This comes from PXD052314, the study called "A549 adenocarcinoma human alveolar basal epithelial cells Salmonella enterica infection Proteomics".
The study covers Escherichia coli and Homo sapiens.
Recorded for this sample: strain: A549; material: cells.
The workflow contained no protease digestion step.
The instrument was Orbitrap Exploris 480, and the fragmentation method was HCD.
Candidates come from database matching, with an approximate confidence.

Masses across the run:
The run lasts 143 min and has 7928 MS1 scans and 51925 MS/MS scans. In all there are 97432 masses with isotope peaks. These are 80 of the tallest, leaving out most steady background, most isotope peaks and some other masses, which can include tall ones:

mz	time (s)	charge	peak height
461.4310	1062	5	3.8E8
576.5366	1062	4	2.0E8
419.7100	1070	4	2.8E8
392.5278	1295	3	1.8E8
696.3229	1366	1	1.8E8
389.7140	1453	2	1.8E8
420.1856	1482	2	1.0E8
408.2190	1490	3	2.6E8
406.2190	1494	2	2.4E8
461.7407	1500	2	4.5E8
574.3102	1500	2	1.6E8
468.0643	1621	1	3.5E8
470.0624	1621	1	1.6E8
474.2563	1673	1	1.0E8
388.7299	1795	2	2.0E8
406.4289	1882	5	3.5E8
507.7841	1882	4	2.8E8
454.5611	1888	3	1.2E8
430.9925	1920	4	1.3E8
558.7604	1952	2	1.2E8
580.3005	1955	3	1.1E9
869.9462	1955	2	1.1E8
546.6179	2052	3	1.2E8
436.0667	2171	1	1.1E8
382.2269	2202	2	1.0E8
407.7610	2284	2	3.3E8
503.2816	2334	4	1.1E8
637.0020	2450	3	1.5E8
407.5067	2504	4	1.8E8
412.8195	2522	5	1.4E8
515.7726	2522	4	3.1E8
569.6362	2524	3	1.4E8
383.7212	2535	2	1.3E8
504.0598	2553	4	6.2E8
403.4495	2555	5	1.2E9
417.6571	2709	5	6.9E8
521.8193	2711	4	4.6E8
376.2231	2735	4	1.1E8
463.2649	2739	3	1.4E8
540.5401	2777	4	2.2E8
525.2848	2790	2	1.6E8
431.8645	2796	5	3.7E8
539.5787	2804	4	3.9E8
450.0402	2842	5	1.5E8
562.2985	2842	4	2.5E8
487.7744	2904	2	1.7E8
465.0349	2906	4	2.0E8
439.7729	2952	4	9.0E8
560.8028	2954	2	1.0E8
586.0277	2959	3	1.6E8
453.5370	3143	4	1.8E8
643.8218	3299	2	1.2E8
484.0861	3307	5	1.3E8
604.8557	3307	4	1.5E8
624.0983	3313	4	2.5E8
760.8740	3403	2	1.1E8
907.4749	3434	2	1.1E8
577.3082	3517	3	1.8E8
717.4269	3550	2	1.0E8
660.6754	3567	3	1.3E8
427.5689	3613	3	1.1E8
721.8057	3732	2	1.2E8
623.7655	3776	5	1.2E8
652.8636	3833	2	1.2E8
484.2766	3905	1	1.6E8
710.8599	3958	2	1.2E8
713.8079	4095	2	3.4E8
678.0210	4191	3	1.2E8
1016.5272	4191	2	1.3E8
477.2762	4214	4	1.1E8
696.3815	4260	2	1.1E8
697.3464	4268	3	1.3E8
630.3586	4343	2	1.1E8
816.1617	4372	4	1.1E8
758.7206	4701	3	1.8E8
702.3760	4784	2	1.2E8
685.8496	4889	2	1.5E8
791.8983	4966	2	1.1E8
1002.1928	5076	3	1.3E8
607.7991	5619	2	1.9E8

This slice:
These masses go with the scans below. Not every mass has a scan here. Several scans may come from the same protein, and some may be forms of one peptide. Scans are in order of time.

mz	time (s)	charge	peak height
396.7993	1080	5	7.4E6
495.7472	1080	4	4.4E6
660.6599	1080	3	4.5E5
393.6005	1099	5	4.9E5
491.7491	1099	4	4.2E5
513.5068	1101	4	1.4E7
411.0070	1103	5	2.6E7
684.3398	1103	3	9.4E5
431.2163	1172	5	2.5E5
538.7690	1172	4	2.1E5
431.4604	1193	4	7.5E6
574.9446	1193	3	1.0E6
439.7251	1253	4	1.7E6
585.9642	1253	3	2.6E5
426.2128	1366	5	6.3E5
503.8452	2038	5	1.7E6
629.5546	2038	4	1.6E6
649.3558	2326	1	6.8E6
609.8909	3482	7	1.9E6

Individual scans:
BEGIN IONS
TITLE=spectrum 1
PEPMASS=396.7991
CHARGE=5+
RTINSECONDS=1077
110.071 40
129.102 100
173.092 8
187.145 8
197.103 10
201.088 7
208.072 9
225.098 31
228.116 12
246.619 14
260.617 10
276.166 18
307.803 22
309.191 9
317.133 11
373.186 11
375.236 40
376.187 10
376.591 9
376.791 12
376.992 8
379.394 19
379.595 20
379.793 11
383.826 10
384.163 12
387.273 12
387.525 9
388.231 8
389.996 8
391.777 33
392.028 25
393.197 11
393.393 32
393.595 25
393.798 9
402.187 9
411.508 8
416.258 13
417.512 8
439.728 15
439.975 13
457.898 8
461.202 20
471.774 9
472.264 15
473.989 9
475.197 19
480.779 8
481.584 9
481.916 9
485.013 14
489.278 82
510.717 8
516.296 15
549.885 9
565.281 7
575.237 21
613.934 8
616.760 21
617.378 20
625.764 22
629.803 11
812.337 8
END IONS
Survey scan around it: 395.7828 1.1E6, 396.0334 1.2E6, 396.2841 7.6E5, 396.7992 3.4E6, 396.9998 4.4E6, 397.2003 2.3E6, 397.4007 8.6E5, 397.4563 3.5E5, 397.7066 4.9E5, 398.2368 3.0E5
Likeliest peptide: SHGTHEYHAETIKNVRT (almost certain)
From: Pyruvate kinase PKM (PKM, P14618)
Peaks accounted for:
276.166 y2
375.236 y3
489.278 y4
617.378 y5
309.191 y5^2
416.258 y7^2
480.779 y8^2
516.296 y9^2
379.394 y16^5
225.098 b2
260.617 b5^2
812.337 b7
475.197 b8^2
317.133 b8^3
510.717 b9^2
575.237 b10^2
383.826 b10^3
625.764 b11^2
417.512 b11^3
471.774 y8-H2O^2
472.264 y8-NH3^2
616.760 b11-H2O^2
197.103 a2
393.197 prec-H2O^5
393.393 prec-NH3^5
173.092 internal AE-CO
201.088 internal AE
110.071 H immonium
379.595 y16^5 13C
379.793 y16^5 13C2
384.163 b10^3 13C
393.595 prec-NH3^5 13C
393.798 prec-NH3^5 13C2

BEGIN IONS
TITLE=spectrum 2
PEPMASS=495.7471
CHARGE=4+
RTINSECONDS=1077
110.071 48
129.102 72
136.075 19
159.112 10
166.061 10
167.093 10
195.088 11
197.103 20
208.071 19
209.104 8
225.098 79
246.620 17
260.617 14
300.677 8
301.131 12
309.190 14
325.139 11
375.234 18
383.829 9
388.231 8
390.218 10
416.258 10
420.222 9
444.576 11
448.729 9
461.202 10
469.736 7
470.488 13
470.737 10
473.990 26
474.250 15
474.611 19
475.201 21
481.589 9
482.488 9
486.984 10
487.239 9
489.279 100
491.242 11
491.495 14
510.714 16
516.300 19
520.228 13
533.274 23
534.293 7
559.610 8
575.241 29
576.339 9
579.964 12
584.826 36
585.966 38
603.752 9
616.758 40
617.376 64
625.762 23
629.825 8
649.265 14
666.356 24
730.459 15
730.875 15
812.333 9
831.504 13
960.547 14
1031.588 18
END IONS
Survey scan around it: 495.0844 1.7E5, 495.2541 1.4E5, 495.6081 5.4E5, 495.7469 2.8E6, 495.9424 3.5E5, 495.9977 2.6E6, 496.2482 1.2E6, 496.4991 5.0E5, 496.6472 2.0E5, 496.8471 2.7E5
Same neutral mass as scan 1, in a different charge state and at about the same time. Shared peaks include scan 1's b10^3, b11^2, y3, y4, y5, y5^2, y7^2 and y9^2.
Likeliest peptide: SHGTHEYHAETIKNVRT (almost certain)
From: Pyruvate kinase PKM (PKM, P14618)
Peaks accounted for:
375.234 y3
489.279 y4
617.376 y5
309.190 y5^2
730.459 y6
831.504 y7
416.258 y7^2
960.547 y8
1031.588 y9
516.300 y9^2
584.826 y10^2
390.218 y10^3
666.356 y11^2
444.576 y11^3
730.875 y12^2
533.274 y13^3
585.966 y15^3
473.990 y16^4
225.098 b2
520.228 b5
260.617 b5^2
649.265 b6
325.139 b6^2
812.333 b7
475.201 b8^2
510.714 b9^2
575.241 b10^2
383.829 b10^3
625.762 b11^2
300.677 y5-NH3^2
616.758 b11-H2O^2
197.103 a2
491.242 prec-H2O^4
491.495 prec-NH3^4
167.093 internal HG-CO
195.088 internal HG
209.104 internal HA
301.131 internal YH
110.071 H immonium
136.075 Y immonium

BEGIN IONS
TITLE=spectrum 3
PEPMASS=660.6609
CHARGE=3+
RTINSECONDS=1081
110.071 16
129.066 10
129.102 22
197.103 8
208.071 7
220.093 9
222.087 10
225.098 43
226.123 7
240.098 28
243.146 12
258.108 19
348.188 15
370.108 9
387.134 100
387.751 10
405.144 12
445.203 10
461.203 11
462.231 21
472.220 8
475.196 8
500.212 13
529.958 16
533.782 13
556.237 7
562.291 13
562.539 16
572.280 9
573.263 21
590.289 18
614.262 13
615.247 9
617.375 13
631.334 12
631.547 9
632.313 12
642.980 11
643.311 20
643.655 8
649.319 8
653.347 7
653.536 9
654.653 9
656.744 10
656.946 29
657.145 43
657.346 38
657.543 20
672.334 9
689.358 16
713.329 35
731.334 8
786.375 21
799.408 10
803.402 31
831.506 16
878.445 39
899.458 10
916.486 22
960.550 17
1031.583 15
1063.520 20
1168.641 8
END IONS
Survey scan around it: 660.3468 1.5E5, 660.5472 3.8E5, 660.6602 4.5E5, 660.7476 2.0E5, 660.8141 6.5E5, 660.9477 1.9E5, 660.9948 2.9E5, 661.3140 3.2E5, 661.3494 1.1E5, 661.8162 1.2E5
The same neutral mass as scan 2, in a different charge state and at about the same time. The peaks in common include that scan's b2, b8^2, y5, y7, y8 and y9.
Likeliest peptide: SHGTHEYHAETIKNVRT (highly likely)
From: Pyruvate kinase PKM (PKM, P14618)
Peaks accounted for:
617.375 y5
831.506 y7
960.550 y8
1031.583 y9
1168.641 y10
799.408 y13^2
878.445 y15^2
225.098 b2
475.196 b8^2
657.346 y11-H2O^2
197.103 a2
654.653 prec-H2O^3
110.071 H immonium
Likely also present: EQM[Oxidation]LNVQNKNS (2+), giving y2 220.093, b2 258.108, y3 348.188, b3 405.144, y4 462.231, y5 590.289, y6 689.358, y7 803.402, y8 916.486, y9 1063.520

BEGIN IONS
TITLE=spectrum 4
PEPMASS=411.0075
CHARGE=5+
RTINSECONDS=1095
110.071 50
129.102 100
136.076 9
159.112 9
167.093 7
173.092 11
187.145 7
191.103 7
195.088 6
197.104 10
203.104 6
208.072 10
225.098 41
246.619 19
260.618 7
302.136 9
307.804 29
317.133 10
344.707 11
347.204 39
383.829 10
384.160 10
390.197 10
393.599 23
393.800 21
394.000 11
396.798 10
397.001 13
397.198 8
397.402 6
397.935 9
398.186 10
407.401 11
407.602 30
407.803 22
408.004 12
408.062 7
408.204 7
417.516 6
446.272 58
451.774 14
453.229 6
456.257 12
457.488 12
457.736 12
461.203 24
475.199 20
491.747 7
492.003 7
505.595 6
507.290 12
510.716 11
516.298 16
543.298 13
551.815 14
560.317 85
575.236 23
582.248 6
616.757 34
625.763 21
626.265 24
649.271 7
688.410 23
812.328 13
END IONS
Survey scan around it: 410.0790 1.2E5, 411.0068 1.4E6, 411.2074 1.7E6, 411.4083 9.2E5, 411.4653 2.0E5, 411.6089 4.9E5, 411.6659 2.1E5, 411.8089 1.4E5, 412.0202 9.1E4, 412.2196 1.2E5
Compared with scan 3, the neutral mass is about 71.04 Da heavier. The peaks in common include that scan's b2 and b8^2. Moved by the same mass: scan 3's y5 to 688.410 (y6 here).
Likeliest peptide: SHGTHEYHAETIKNVRTA (almost certain)
From: Pyruvate kinase PKM (PKM, P14618)
Peaks accounted for:
191.103 y2
347.204 y3
446.272 y4
560.317 y5
688.410 y6
344.707 y6^2
451.774 y8^2
516.298 y9^2
551.815 y10^2
393.599 y17^5
225.098 b2
260.618 b5^2
649.271 b6
812.328 b7
475.199 b8^2
317.133 b8^3
510.716 b9^2
575.236 b10^2
383.829 b10^3
625.763 b11^2
417.516 b11^3
173.092 y2-H2O
507.290 y9-H2O^2
616.757 b11-H2O^2
197.104 a2
407.401 prec-H2O^5
407.602 prec-NH3^5
167.093 internal HG-CO
195.088 internal HG
302.136 internal AET
110.071 H immonium
136.076 Y immonium
384.160 b10^3 13C
393.800 y17^5 13C
394.000 y17^5 13C2
407.803 prec-NH3^5 13C
408.004 prec-NH3^5 13C2
408.204 prec-NH3^5 13C3
626.265 b11^2 13C

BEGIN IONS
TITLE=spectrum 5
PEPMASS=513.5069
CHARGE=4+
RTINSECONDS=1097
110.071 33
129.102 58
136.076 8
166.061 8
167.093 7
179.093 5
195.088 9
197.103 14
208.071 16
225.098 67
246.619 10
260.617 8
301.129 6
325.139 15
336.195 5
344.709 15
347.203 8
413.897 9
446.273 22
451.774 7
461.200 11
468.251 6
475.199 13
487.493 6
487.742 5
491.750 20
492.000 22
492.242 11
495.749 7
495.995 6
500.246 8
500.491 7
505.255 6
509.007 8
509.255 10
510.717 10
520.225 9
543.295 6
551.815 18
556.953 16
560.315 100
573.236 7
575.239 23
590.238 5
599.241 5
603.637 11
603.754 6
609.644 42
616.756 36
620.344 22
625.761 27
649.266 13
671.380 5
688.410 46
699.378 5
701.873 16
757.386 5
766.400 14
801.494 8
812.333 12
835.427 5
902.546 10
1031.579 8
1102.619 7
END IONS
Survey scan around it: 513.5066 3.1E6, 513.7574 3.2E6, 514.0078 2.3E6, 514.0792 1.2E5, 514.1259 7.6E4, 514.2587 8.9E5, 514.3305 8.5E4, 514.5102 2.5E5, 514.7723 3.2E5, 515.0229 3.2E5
Same neutral mass as scan 4, at another charge and at about the same time. Recurring here: scan 4's b11^2, y3, y4, y5, y6, y6^2, y8^2 and y10^2.
Likeliest peptide: SHGTHEYHAETIKNVRTA (almost certain)
From: Pyruvate kinase PKM (PKM, P14618)
Peaks accounted for:
347.203 y3
446.273 y4
560.315 y5
688.410 y6
344.709 y6^2
801.494 y7
902.546 y8
451.774 y8^2
1031.579 y9
1102.619 y10
551.815 y10^2
620.344 y11^2
413.897 y11^3
701.873 y12^2
468.251 y12^3
766.400 y13^2
556.953 y14^3
609.644 y16^3
491.750 y17^4
225.098 b2
520.225 b5
260.617 b5^2
649.266 b6
325.139 b6^2
812.333 b7
475.199 b8^2
510.717 b9^2
575.239 b10^2
625.761 b11^2
543.295 y5-NH3
671.380 y6-NH3
336.195 y6-NH3^2
757.386 y13-H2O^2
616.756 b11-H2O^2
197.103 a2
509.007 prec-H2O^4
509.255 prec-NH3^4
167.093 internal HG-CO
195.088 internal HG
301.129 internal YH
110.071 H immonium
136.076 Y immonium
492.000 y17^4 13C

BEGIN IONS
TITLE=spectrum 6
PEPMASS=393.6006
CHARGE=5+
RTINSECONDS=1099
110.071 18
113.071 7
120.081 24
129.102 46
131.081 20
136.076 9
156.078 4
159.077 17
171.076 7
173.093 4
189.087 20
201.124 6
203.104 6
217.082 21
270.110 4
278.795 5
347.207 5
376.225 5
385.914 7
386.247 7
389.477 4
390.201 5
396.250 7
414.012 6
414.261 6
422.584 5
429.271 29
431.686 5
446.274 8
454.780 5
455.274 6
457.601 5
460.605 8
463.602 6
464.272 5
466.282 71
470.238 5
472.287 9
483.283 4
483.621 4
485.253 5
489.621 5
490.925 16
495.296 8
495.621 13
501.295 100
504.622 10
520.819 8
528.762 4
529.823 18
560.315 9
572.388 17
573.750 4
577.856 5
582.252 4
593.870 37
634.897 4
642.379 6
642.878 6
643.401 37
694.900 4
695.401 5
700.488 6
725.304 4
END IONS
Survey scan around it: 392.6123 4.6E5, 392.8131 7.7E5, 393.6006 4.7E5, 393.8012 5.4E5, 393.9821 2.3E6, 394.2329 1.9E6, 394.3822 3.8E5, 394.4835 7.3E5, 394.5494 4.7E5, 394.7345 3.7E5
Relative to scan 5, this peptide measures about 87.03 Da lighter. Recurring here: scan 5's y3, y4 and y5. Moved by the same mass, divided by the ion's charge: that scan's b7 to 725.304 (b6 here), b8^2 to 431.686 (b7^2 here), b11^2 to 582.252 (b10^2 here).
Likeliest peptide: HGTHEYHAETIKNVRTA (highly likely)
From: Pyruvate kinase PKM (PKM, P14618)
Peaks accounted for:
347.207 y3
446.274 y4
560.315 y5
725.304 b6
431.686 b7^2
582.252 b10^2
173.093 y2-H2O
390.201 prec-NH3^5
110.071 H immonium
136.076 Y immonium

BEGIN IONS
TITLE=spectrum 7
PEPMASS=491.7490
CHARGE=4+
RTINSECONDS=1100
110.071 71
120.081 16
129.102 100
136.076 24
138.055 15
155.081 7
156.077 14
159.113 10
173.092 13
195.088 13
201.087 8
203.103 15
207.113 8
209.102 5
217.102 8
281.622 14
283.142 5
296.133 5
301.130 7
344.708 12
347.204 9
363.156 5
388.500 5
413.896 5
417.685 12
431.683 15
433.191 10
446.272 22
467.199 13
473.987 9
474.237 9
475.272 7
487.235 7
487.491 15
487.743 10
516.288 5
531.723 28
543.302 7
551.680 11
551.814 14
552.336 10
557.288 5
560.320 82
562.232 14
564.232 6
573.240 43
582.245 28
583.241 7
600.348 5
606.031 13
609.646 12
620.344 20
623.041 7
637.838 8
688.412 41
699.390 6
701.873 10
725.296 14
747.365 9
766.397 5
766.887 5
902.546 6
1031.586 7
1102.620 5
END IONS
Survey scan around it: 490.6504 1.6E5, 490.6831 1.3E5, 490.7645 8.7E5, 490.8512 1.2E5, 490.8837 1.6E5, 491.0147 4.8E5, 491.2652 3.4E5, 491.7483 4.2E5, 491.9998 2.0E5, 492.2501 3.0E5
Same neutral mass as scan 6, in a different charge state and at about the same time. The peaks in common include that scan's b6, b7^2, b10^2, y3, y4 and y5.
Likeliest peptide: HGTHEYHAETIKNVRTA (almost certain)
From: Pyruvate kinase PKM (PKM, P14618)
Peaks accounted for:
347.204 y3
446.272 y4
560.320 y5
688.412 y6
344.708 y6^2
902.546 y8
1031.586 y9
516.288 y9^2
1102.620 y10
551.814 y10^2
620.344 y11^2
413.896 y11^3
701.873 y12^2
766.397 y13^2
609.646 y16^3
195.088 b2
296.133 b3
433.191 b4
217.102 b4^2
562.232 b5
281.622 b5^2
725.296 b6
363.156 b6^2
431.683 b7^2
467.199 b8^2
531.723 b9^2
582.245 b10^2
388.500 b10^3
173.092 y2-H2O
543.302 y10-NH3^2
573.240 b10-H2O^2
487.491 prec-NH3^4
201.087 internal AE
209.102 internal HA
301.130 internal YH
110.071 H immonium
136.076 Y immonium
487.743 prec-NH3^4 13C

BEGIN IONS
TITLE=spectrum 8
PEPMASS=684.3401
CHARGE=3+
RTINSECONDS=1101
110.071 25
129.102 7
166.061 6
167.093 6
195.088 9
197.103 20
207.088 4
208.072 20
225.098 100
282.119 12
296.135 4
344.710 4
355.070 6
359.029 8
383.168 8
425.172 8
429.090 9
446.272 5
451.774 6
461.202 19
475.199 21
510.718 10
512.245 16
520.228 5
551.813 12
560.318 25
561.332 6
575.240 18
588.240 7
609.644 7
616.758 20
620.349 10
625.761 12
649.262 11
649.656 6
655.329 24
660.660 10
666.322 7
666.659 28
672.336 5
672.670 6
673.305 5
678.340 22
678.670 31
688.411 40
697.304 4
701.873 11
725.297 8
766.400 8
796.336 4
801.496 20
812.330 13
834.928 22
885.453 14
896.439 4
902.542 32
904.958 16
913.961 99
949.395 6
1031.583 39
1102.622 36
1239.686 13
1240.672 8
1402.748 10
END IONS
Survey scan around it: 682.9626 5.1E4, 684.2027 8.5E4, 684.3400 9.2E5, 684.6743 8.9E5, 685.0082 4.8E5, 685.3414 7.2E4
Same neutral mass as scan 5, in a different charge state and at about the same time. The peaks in common include that scan's y8^2, y9, y10, y10^2, y11^2, y12^2, y13^2 and y16^3.
Likeliest peptide: SHGTHEYHAETIKNVRTA (almost certain)
From: Pyruvate kinase PKM (PKM, P14618)
Peaks accounted for:
446.272 y4
560.318 y5
688.411 y6
344.710 y6^2
801.496 y7
902.542 y8
451.774 y8^2
1031.583 y9
1102.622 y10
551.813 y10^2
1239.686 y11
620.349 y11^2
1402.748 y12
701.873 y12^2
766.400 y13^2
834.928 y14^2
885.453 y15^2
913.961 y16^2
609.644 y16^3
655.329 y17^3
225.098 b2
282.119 b3
383.168 b4
520.228 b5
649.262 b6
812.330 b7
949.395 b8
475.199 b8^2
510.718 b9^2
575.240 b10^2
625.761 b11^2
904.958 y16-H2O^2
207.088 b2-H2O
616.758 b11-H2O^2
673.305 b12-H2O^2
197.103 a2
678.340 prec-H2O^3
678.670 prec-NH3^3
167.093 internal HG-CO
195.088 internal HG
296.135 internal HGT
110.071 H immonium

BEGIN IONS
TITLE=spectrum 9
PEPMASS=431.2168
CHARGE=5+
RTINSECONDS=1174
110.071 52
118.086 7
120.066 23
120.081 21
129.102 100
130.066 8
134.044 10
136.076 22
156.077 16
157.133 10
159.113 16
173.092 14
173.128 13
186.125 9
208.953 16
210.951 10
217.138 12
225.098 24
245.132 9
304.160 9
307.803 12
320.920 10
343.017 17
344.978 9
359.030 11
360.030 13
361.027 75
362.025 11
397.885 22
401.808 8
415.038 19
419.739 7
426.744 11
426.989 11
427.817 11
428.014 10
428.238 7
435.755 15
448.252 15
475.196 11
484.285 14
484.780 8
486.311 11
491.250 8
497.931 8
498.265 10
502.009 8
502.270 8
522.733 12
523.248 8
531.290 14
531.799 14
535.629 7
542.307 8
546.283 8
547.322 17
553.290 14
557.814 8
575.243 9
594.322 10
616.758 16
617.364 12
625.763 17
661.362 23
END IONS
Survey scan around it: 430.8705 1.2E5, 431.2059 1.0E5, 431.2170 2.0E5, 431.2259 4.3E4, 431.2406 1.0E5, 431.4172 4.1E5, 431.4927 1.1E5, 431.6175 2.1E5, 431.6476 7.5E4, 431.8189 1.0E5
Against scan 4, the neutral mass is about 101.05 Da heavier. The peaks in common include scan 4's b2, b8^2, b10^2 and b11^2. Moved by the same mass: scan 4's y3 to 448.252 (y4 here), y4 to 547.322 (y5 here), y5 to 661.362 (y6 here).
Likeliest peptide: SHGTHEYHAETIKNVRTAT (highly likely)
From: Pyruvate kinase PKM (PKM, P14618)
Peaks accounted for:
120.066 y1
448.252 y4
547.322 y5
661.362 y6
225.098 b2
475.196 b8^2
575.243 b10^2
625.763 b11^2
173.092 y2-H2O
557.814 y10-H2O^2
616.758 b11-H2O^2
427.817 prec-NH3^5
110.071 H immonium
136.076 Y immonium
428.014 prec-NH3^5 13C

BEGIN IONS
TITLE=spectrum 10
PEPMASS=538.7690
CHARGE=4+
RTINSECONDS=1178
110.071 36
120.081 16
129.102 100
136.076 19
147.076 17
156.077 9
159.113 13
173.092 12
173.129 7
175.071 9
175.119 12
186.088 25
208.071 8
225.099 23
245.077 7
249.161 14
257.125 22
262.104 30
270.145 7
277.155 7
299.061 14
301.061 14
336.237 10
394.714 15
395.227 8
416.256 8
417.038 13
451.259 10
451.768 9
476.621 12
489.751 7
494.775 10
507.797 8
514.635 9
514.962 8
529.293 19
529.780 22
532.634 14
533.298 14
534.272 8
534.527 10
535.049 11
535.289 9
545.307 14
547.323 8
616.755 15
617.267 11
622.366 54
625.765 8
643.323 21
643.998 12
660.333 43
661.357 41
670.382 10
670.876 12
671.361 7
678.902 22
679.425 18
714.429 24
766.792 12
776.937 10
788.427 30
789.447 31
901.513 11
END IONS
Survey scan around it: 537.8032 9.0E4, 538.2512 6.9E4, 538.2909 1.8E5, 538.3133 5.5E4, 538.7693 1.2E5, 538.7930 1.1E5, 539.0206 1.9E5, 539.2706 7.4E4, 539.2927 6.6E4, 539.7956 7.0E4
The same neutral mass as scan 9, at another charge and at about the same time. Shared peaks include that scan's b2, b11^2, y5 and y6.
Likeliest peptide: SHGTHEYHAETIKNVRTAT (highly likely)
From: Pyruvate kinase PKM (PKM, P14618)
Peaks accounted for:
547.323 y5
661.357 y6
789.447 y7
395.227 y7^2
451.768 y8^2
670.876 y12^2
643.323 y17^3
225.099 b2
625.765 b11^2
173.092 y2-H2O
616.755 b11-H2O^2
534.272 prec-H2O^4
110.071 H immonium
136.076 Y immonium
534.527 prec-H2O^4 13C

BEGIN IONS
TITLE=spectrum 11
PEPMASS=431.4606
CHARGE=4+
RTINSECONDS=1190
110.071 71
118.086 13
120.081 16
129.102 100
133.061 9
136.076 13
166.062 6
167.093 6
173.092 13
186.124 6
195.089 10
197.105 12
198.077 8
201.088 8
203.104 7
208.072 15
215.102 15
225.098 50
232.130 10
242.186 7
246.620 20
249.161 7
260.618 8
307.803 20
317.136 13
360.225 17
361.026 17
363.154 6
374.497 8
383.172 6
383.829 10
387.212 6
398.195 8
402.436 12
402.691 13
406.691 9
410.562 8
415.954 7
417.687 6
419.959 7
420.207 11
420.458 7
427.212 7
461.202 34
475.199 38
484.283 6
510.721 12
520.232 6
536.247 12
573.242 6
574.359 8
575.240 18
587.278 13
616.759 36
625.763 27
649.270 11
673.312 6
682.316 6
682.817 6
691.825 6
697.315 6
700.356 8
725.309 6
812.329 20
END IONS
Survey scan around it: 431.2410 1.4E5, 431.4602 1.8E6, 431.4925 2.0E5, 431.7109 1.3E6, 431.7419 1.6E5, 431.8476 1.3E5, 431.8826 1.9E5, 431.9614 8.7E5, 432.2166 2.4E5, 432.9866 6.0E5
Against scan 1, the neutral mass is about 257.15 Da lighter. Recurring here: scan 1's b5^2, b7, b8^2, b8^3, b9^2, b10^2, b10^3 and b11^2. Moved by the same mass: that scan's y3 to 118.086 (y1 here), y4 to 232.130 (y2 here), y5 to 360.225 (y3 here).
Likeliest peptide: SHGTHEYHAETIKNV (almost certain)
From: Pyruvate kinase PKM (PKM, P14618)
Peaks accounted for:
118.086 y1
232.130 y2
360.225 y3
574.359 y5
225.098 b2
383.172 b4
520.232 b5
260.618 b5^2
649.270 b6
812.329 b7
475.199 b8^2
317.136 b8^3
510.721 b9^2
575.240 b10^2
383.829 b10^3
625.763 b11^2
215.102 y2-NH3
616.759 b11-H2O^2
197.105 a2
167.093 internal HG-CO
173.092 internal AE-CO
195.089 internal HG
201.088 internal AE
242.186 internal IK
110.071 H immonium
136.076 Y immonium

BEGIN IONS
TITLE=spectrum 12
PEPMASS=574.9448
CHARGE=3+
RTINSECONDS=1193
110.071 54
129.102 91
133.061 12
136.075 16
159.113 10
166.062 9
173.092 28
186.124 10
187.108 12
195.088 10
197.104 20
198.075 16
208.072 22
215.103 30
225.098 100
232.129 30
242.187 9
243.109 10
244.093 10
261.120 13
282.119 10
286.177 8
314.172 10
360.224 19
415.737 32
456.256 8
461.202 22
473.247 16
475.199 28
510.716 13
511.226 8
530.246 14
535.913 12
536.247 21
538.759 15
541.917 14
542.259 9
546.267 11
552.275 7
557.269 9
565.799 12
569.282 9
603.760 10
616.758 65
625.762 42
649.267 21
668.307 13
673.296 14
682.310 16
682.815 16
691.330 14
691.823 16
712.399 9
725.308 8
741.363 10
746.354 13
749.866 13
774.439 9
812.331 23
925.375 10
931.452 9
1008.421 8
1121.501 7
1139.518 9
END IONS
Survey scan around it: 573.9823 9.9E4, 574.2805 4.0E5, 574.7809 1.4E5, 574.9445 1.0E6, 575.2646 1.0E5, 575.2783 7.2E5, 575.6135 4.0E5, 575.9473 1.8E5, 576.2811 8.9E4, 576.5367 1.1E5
The same neutral mass as scan 11, at another charge and at about the same time. Shared peaks include that scan's b2, b6, b7, b8^2, b9^2, b11^2, y2 and y3.
Likeliest peptide: SHGTHEYHAETIKNV (almost certain)
From: Pyruvate kinase PKM (PKM, P14618)
Peaks accounted for:
232.129 y2
360.224 y3
774.439 y7
456.256 y8^2
749.866 y13^2
225.098 b2
282.119 b3
649.267 b6
812.331 b7
475.199 b8^2
510.716 b9^2
625.762 b11^2
682.310 b12^2
746.354 b13^2
215.103 y2-NH3
741.363 y13-NH3^2
616.758 b11-H2O^2
673.296 b12-H2O^2
197.104 a2
195.088 internal HG
242.187 internal IK
110.071 H immonium
136.075 Y immonium
682.815 b12^2 13C

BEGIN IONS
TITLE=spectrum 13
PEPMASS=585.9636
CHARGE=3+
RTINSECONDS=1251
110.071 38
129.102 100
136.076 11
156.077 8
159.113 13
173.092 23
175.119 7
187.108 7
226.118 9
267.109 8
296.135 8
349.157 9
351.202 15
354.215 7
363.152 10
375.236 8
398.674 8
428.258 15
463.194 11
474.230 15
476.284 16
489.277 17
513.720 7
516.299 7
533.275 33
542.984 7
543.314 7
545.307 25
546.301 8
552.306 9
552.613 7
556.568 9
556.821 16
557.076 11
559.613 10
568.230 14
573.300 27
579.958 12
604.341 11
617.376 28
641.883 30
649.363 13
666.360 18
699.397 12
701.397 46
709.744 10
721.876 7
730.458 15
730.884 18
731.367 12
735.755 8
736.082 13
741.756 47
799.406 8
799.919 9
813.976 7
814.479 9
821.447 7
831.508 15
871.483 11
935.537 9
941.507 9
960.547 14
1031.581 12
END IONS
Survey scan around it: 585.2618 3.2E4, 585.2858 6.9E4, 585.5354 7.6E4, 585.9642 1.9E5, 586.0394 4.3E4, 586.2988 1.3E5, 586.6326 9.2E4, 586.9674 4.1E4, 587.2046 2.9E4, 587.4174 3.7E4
Compared with scan 1, this peptide measures about 224.09 Da lighter. Recurring here: scan 1's y3, y4, y5 and y9^2. Shifted by that mass, divided by the ion's charge: that scan's b8^2 to 363.152 (b6^2 here), b9^2 to 398.674 (b7^2 here), b10^2 to 463.194 (b8^2 here), b11^2 to 513.720 (b9^2 here).
Likeliest peptide: GTHEYHAETIKNVRT (almost certain)
From: Pyruvate kinase PKM (PKM, P14618)
Peaks accounted for:
375.236 y3
489.277 y4
617.376 y5
730.458 y6
831.508 y7
960.547 y8
1031.581 y9
516.299 y9^2
666.360 y11^2
730.884 y12^2
799.406 y13^2
533.275 y13^3
296.135 b3
363.152 b6^2
398.674 b7^2
463.194 b8^2
513.720 b9^2
814.479 y7-NH3
721.876 y12-H2O^2
579.958 prec-H2O^3
110.071 H immonium
136.076 Y immonium

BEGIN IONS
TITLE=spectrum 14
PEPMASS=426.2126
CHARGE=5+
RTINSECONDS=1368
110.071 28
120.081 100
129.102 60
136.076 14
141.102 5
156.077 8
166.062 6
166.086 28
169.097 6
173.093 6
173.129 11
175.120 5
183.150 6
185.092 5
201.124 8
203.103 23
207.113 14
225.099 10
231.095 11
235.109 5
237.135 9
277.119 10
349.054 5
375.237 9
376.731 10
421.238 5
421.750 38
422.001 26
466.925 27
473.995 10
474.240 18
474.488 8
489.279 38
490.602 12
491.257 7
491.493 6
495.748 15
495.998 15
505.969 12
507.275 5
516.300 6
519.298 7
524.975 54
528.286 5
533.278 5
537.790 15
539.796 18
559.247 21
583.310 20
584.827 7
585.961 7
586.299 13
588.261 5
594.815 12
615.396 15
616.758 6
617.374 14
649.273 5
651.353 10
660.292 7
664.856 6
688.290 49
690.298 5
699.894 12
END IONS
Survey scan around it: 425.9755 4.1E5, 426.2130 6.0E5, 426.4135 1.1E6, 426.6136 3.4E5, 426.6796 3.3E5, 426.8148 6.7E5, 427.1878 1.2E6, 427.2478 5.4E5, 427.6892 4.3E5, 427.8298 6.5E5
Relative to scan 2, the neutral mass is about 147.07 Da heavier. Shared peaks include that scan's y3, y4, y5, y9^2, y10^2, y13^3 and y15^3.
Likeliest peptide: FSHGTHEYHAETIKNVRT (highly likely)
From: Pyruvate kinase PKM (PKM, P14618)
Peaks accounted for:
375.237 y3
489.279 y4
617.374 y5
516.300 y9^2
584.827 y10^2
533.278 y13^3
585.961 y15^3
235.109 b2
690.298 b12-H2O^2
207.113 a2
110.071 H immonium
120.081 F immonium
136.076 Y immonium
586.299 y15^3 13C

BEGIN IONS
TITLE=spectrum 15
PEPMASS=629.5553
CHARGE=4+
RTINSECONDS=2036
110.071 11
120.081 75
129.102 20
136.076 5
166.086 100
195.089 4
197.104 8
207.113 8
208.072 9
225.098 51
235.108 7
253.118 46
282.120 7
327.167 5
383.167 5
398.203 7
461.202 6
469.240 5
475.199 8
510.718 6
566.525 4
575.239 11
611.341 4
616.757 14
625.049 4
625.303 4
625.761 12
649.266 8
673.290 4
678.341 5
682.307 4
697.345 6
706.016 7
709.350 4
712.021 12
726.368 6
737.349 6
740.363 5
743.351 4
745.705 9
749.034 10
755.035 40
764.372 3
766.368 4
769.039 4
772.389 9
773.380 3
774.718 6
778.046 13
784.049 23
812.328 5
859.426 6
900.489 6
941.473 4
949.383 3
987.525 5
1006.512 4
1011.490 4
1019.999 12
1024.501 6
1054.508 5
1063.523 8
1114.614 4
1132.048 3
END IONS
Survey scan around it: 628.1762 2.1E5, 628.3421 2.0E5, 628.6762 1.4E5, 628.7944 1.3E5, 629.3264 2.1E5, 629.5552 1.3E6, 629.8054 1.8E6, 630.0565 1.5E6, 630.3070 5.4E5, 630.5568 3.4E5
Against scan 9, this peptide measures about 363.14 Da heavier. The peaks in common include scan 9's b2, b8^2, b10^2 and b11^2. Moved by the same mass: scan 9's y6 to 1024.501 (y9 here).
Likeliest peptide: SHGTHEYHAETIKNVRTATESF (almost certain)
From: Pyruvate kinase PKM (PKM, P14618)
Peaks accounted for:
166.086 y1
253.118 y2
1024.501 y9
764.372 y20^3
225.098 b2
282.120 b3
383.167 b4
649.266 b6
812.328 b7
949.383 b8
475.199 b8^2
510.718 b9^2
575.239 b10^2
625.761 b11^2
682.307 b12^2
678.341 b18^3
712.021 b19^3
1132.048 b20^2
755.035 b20^3
784.049 b21^3
235.108 y2-H2O
616.757 b11-H2O^2
737.349 b13-H2O^2
197.104 a2
625.049 prec-H2O^4
625.303 prec-NH3^4
195.089 internal HG
110.071 H immonium
120.081 F immonium
136.076 Y immonium

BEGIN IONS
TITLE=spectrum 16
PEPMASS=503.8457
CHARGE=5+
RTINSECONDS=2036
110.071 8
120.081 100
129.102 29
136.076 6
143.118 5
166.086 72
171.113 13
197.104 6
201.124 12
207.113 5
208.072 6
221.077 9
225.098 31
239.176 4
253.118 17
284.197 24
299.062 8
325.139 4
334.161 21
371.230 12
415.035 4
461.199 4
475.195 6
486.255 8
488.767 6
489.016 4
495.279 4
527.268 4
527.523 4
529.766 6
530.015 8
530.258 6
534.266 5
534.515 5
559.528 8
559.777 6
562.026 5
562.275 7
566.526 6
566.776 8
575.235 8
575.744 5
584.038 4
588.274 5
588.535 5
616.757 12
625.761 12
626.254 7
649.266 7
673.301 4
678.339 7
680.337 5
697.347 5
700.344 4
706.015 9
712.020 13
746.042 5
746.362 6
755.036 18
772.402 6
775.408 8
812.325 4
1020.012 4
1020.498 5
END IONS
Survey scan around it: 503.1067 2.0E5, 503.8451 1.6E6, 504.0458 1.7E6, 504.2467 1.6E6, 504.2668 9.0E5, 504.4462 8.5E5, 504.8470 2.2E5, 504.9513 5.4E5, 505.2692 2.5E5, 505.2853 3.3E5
The same neutral mass as scan 15, at another charge and at about the same time. The peaks in common include that scan's b8^2, b10^2, b11^2, b18^3, b19^3, b20^3, y1 and y2.
Likeliest peptide: SHGTHEYHAETIKNVRTATESF (almost certain)
From: Pyruvate kinase PKM (PKM, P14618)
Peaks accounted for:
166.086 y1
253.118 y2
225.098 b2
649.266 b6
325.139 b6^2
812.325 b7
475.195 b8^2
575.235 b10^2
625.761 b11^2
746.362 b13^2
678.339 b18^3
712.020 b19^3
755.036 b20^3
775.408 y14-NH3^2
616.757 b11-H2O^2
673.301 b12-H2O^2
197.104 a2
110.071 H immonium
120.081 F immonium
136.076 Y immonium

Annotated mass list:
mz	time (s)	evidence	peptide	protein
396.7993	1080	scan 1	SHGTHEYHAETIKNVRT	PKM
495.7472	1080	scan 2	SHGTHEYHAETIKNVRT	PKM
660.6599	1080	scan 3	SHGTHEYHAETIKNVRT	PKM
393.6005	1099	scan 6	HGTHEYHAETIKNVRTA	PKM
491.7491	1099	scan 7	HGTHEYHAETIKNVRTA	PKM
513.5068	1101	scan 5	SHGTHEYHAETIKNVRTA	PKM
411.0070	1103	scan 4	SHGTHEYHAETIKNVRTA	PKM
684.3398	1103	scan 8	SHGTHEYHAETIKNVRTA	PKM
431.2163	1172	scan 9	SHGTHEYHAETIKNVRTAT	PKM
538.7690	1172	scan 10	SHGTHEYHAETIKNVRTAT	PKM
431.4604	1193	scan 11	SHGTHEYHAETIKNV	PKM
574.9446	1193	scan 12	SHGTHEYHAETIKNV	PKM
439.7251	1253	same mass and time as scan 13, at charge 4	GTHEYHAETIKNVRT	PKM
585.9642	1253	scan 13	GTHEYHAETIKNVRT	PKM
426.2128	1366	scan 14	FSHGTHEYHAETIKNVRT	PKM
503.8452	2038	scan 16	SHGTHEYHAETIKNVRTATESF	PKM
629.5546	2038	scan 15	SHGTHEYHAETIKNVRTATESF	PKM
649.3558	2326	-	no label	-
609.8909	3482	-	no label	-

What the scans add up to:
- Scans 1, 2, 3, 4, 5, 6, 7, 8, 9, 10, 11, 12, 13, 14, 15 and 16: 8 peptides of Pyruvate kinase PKM (PKM, P14618). These scans cover residues 76-98 of its 531 residues.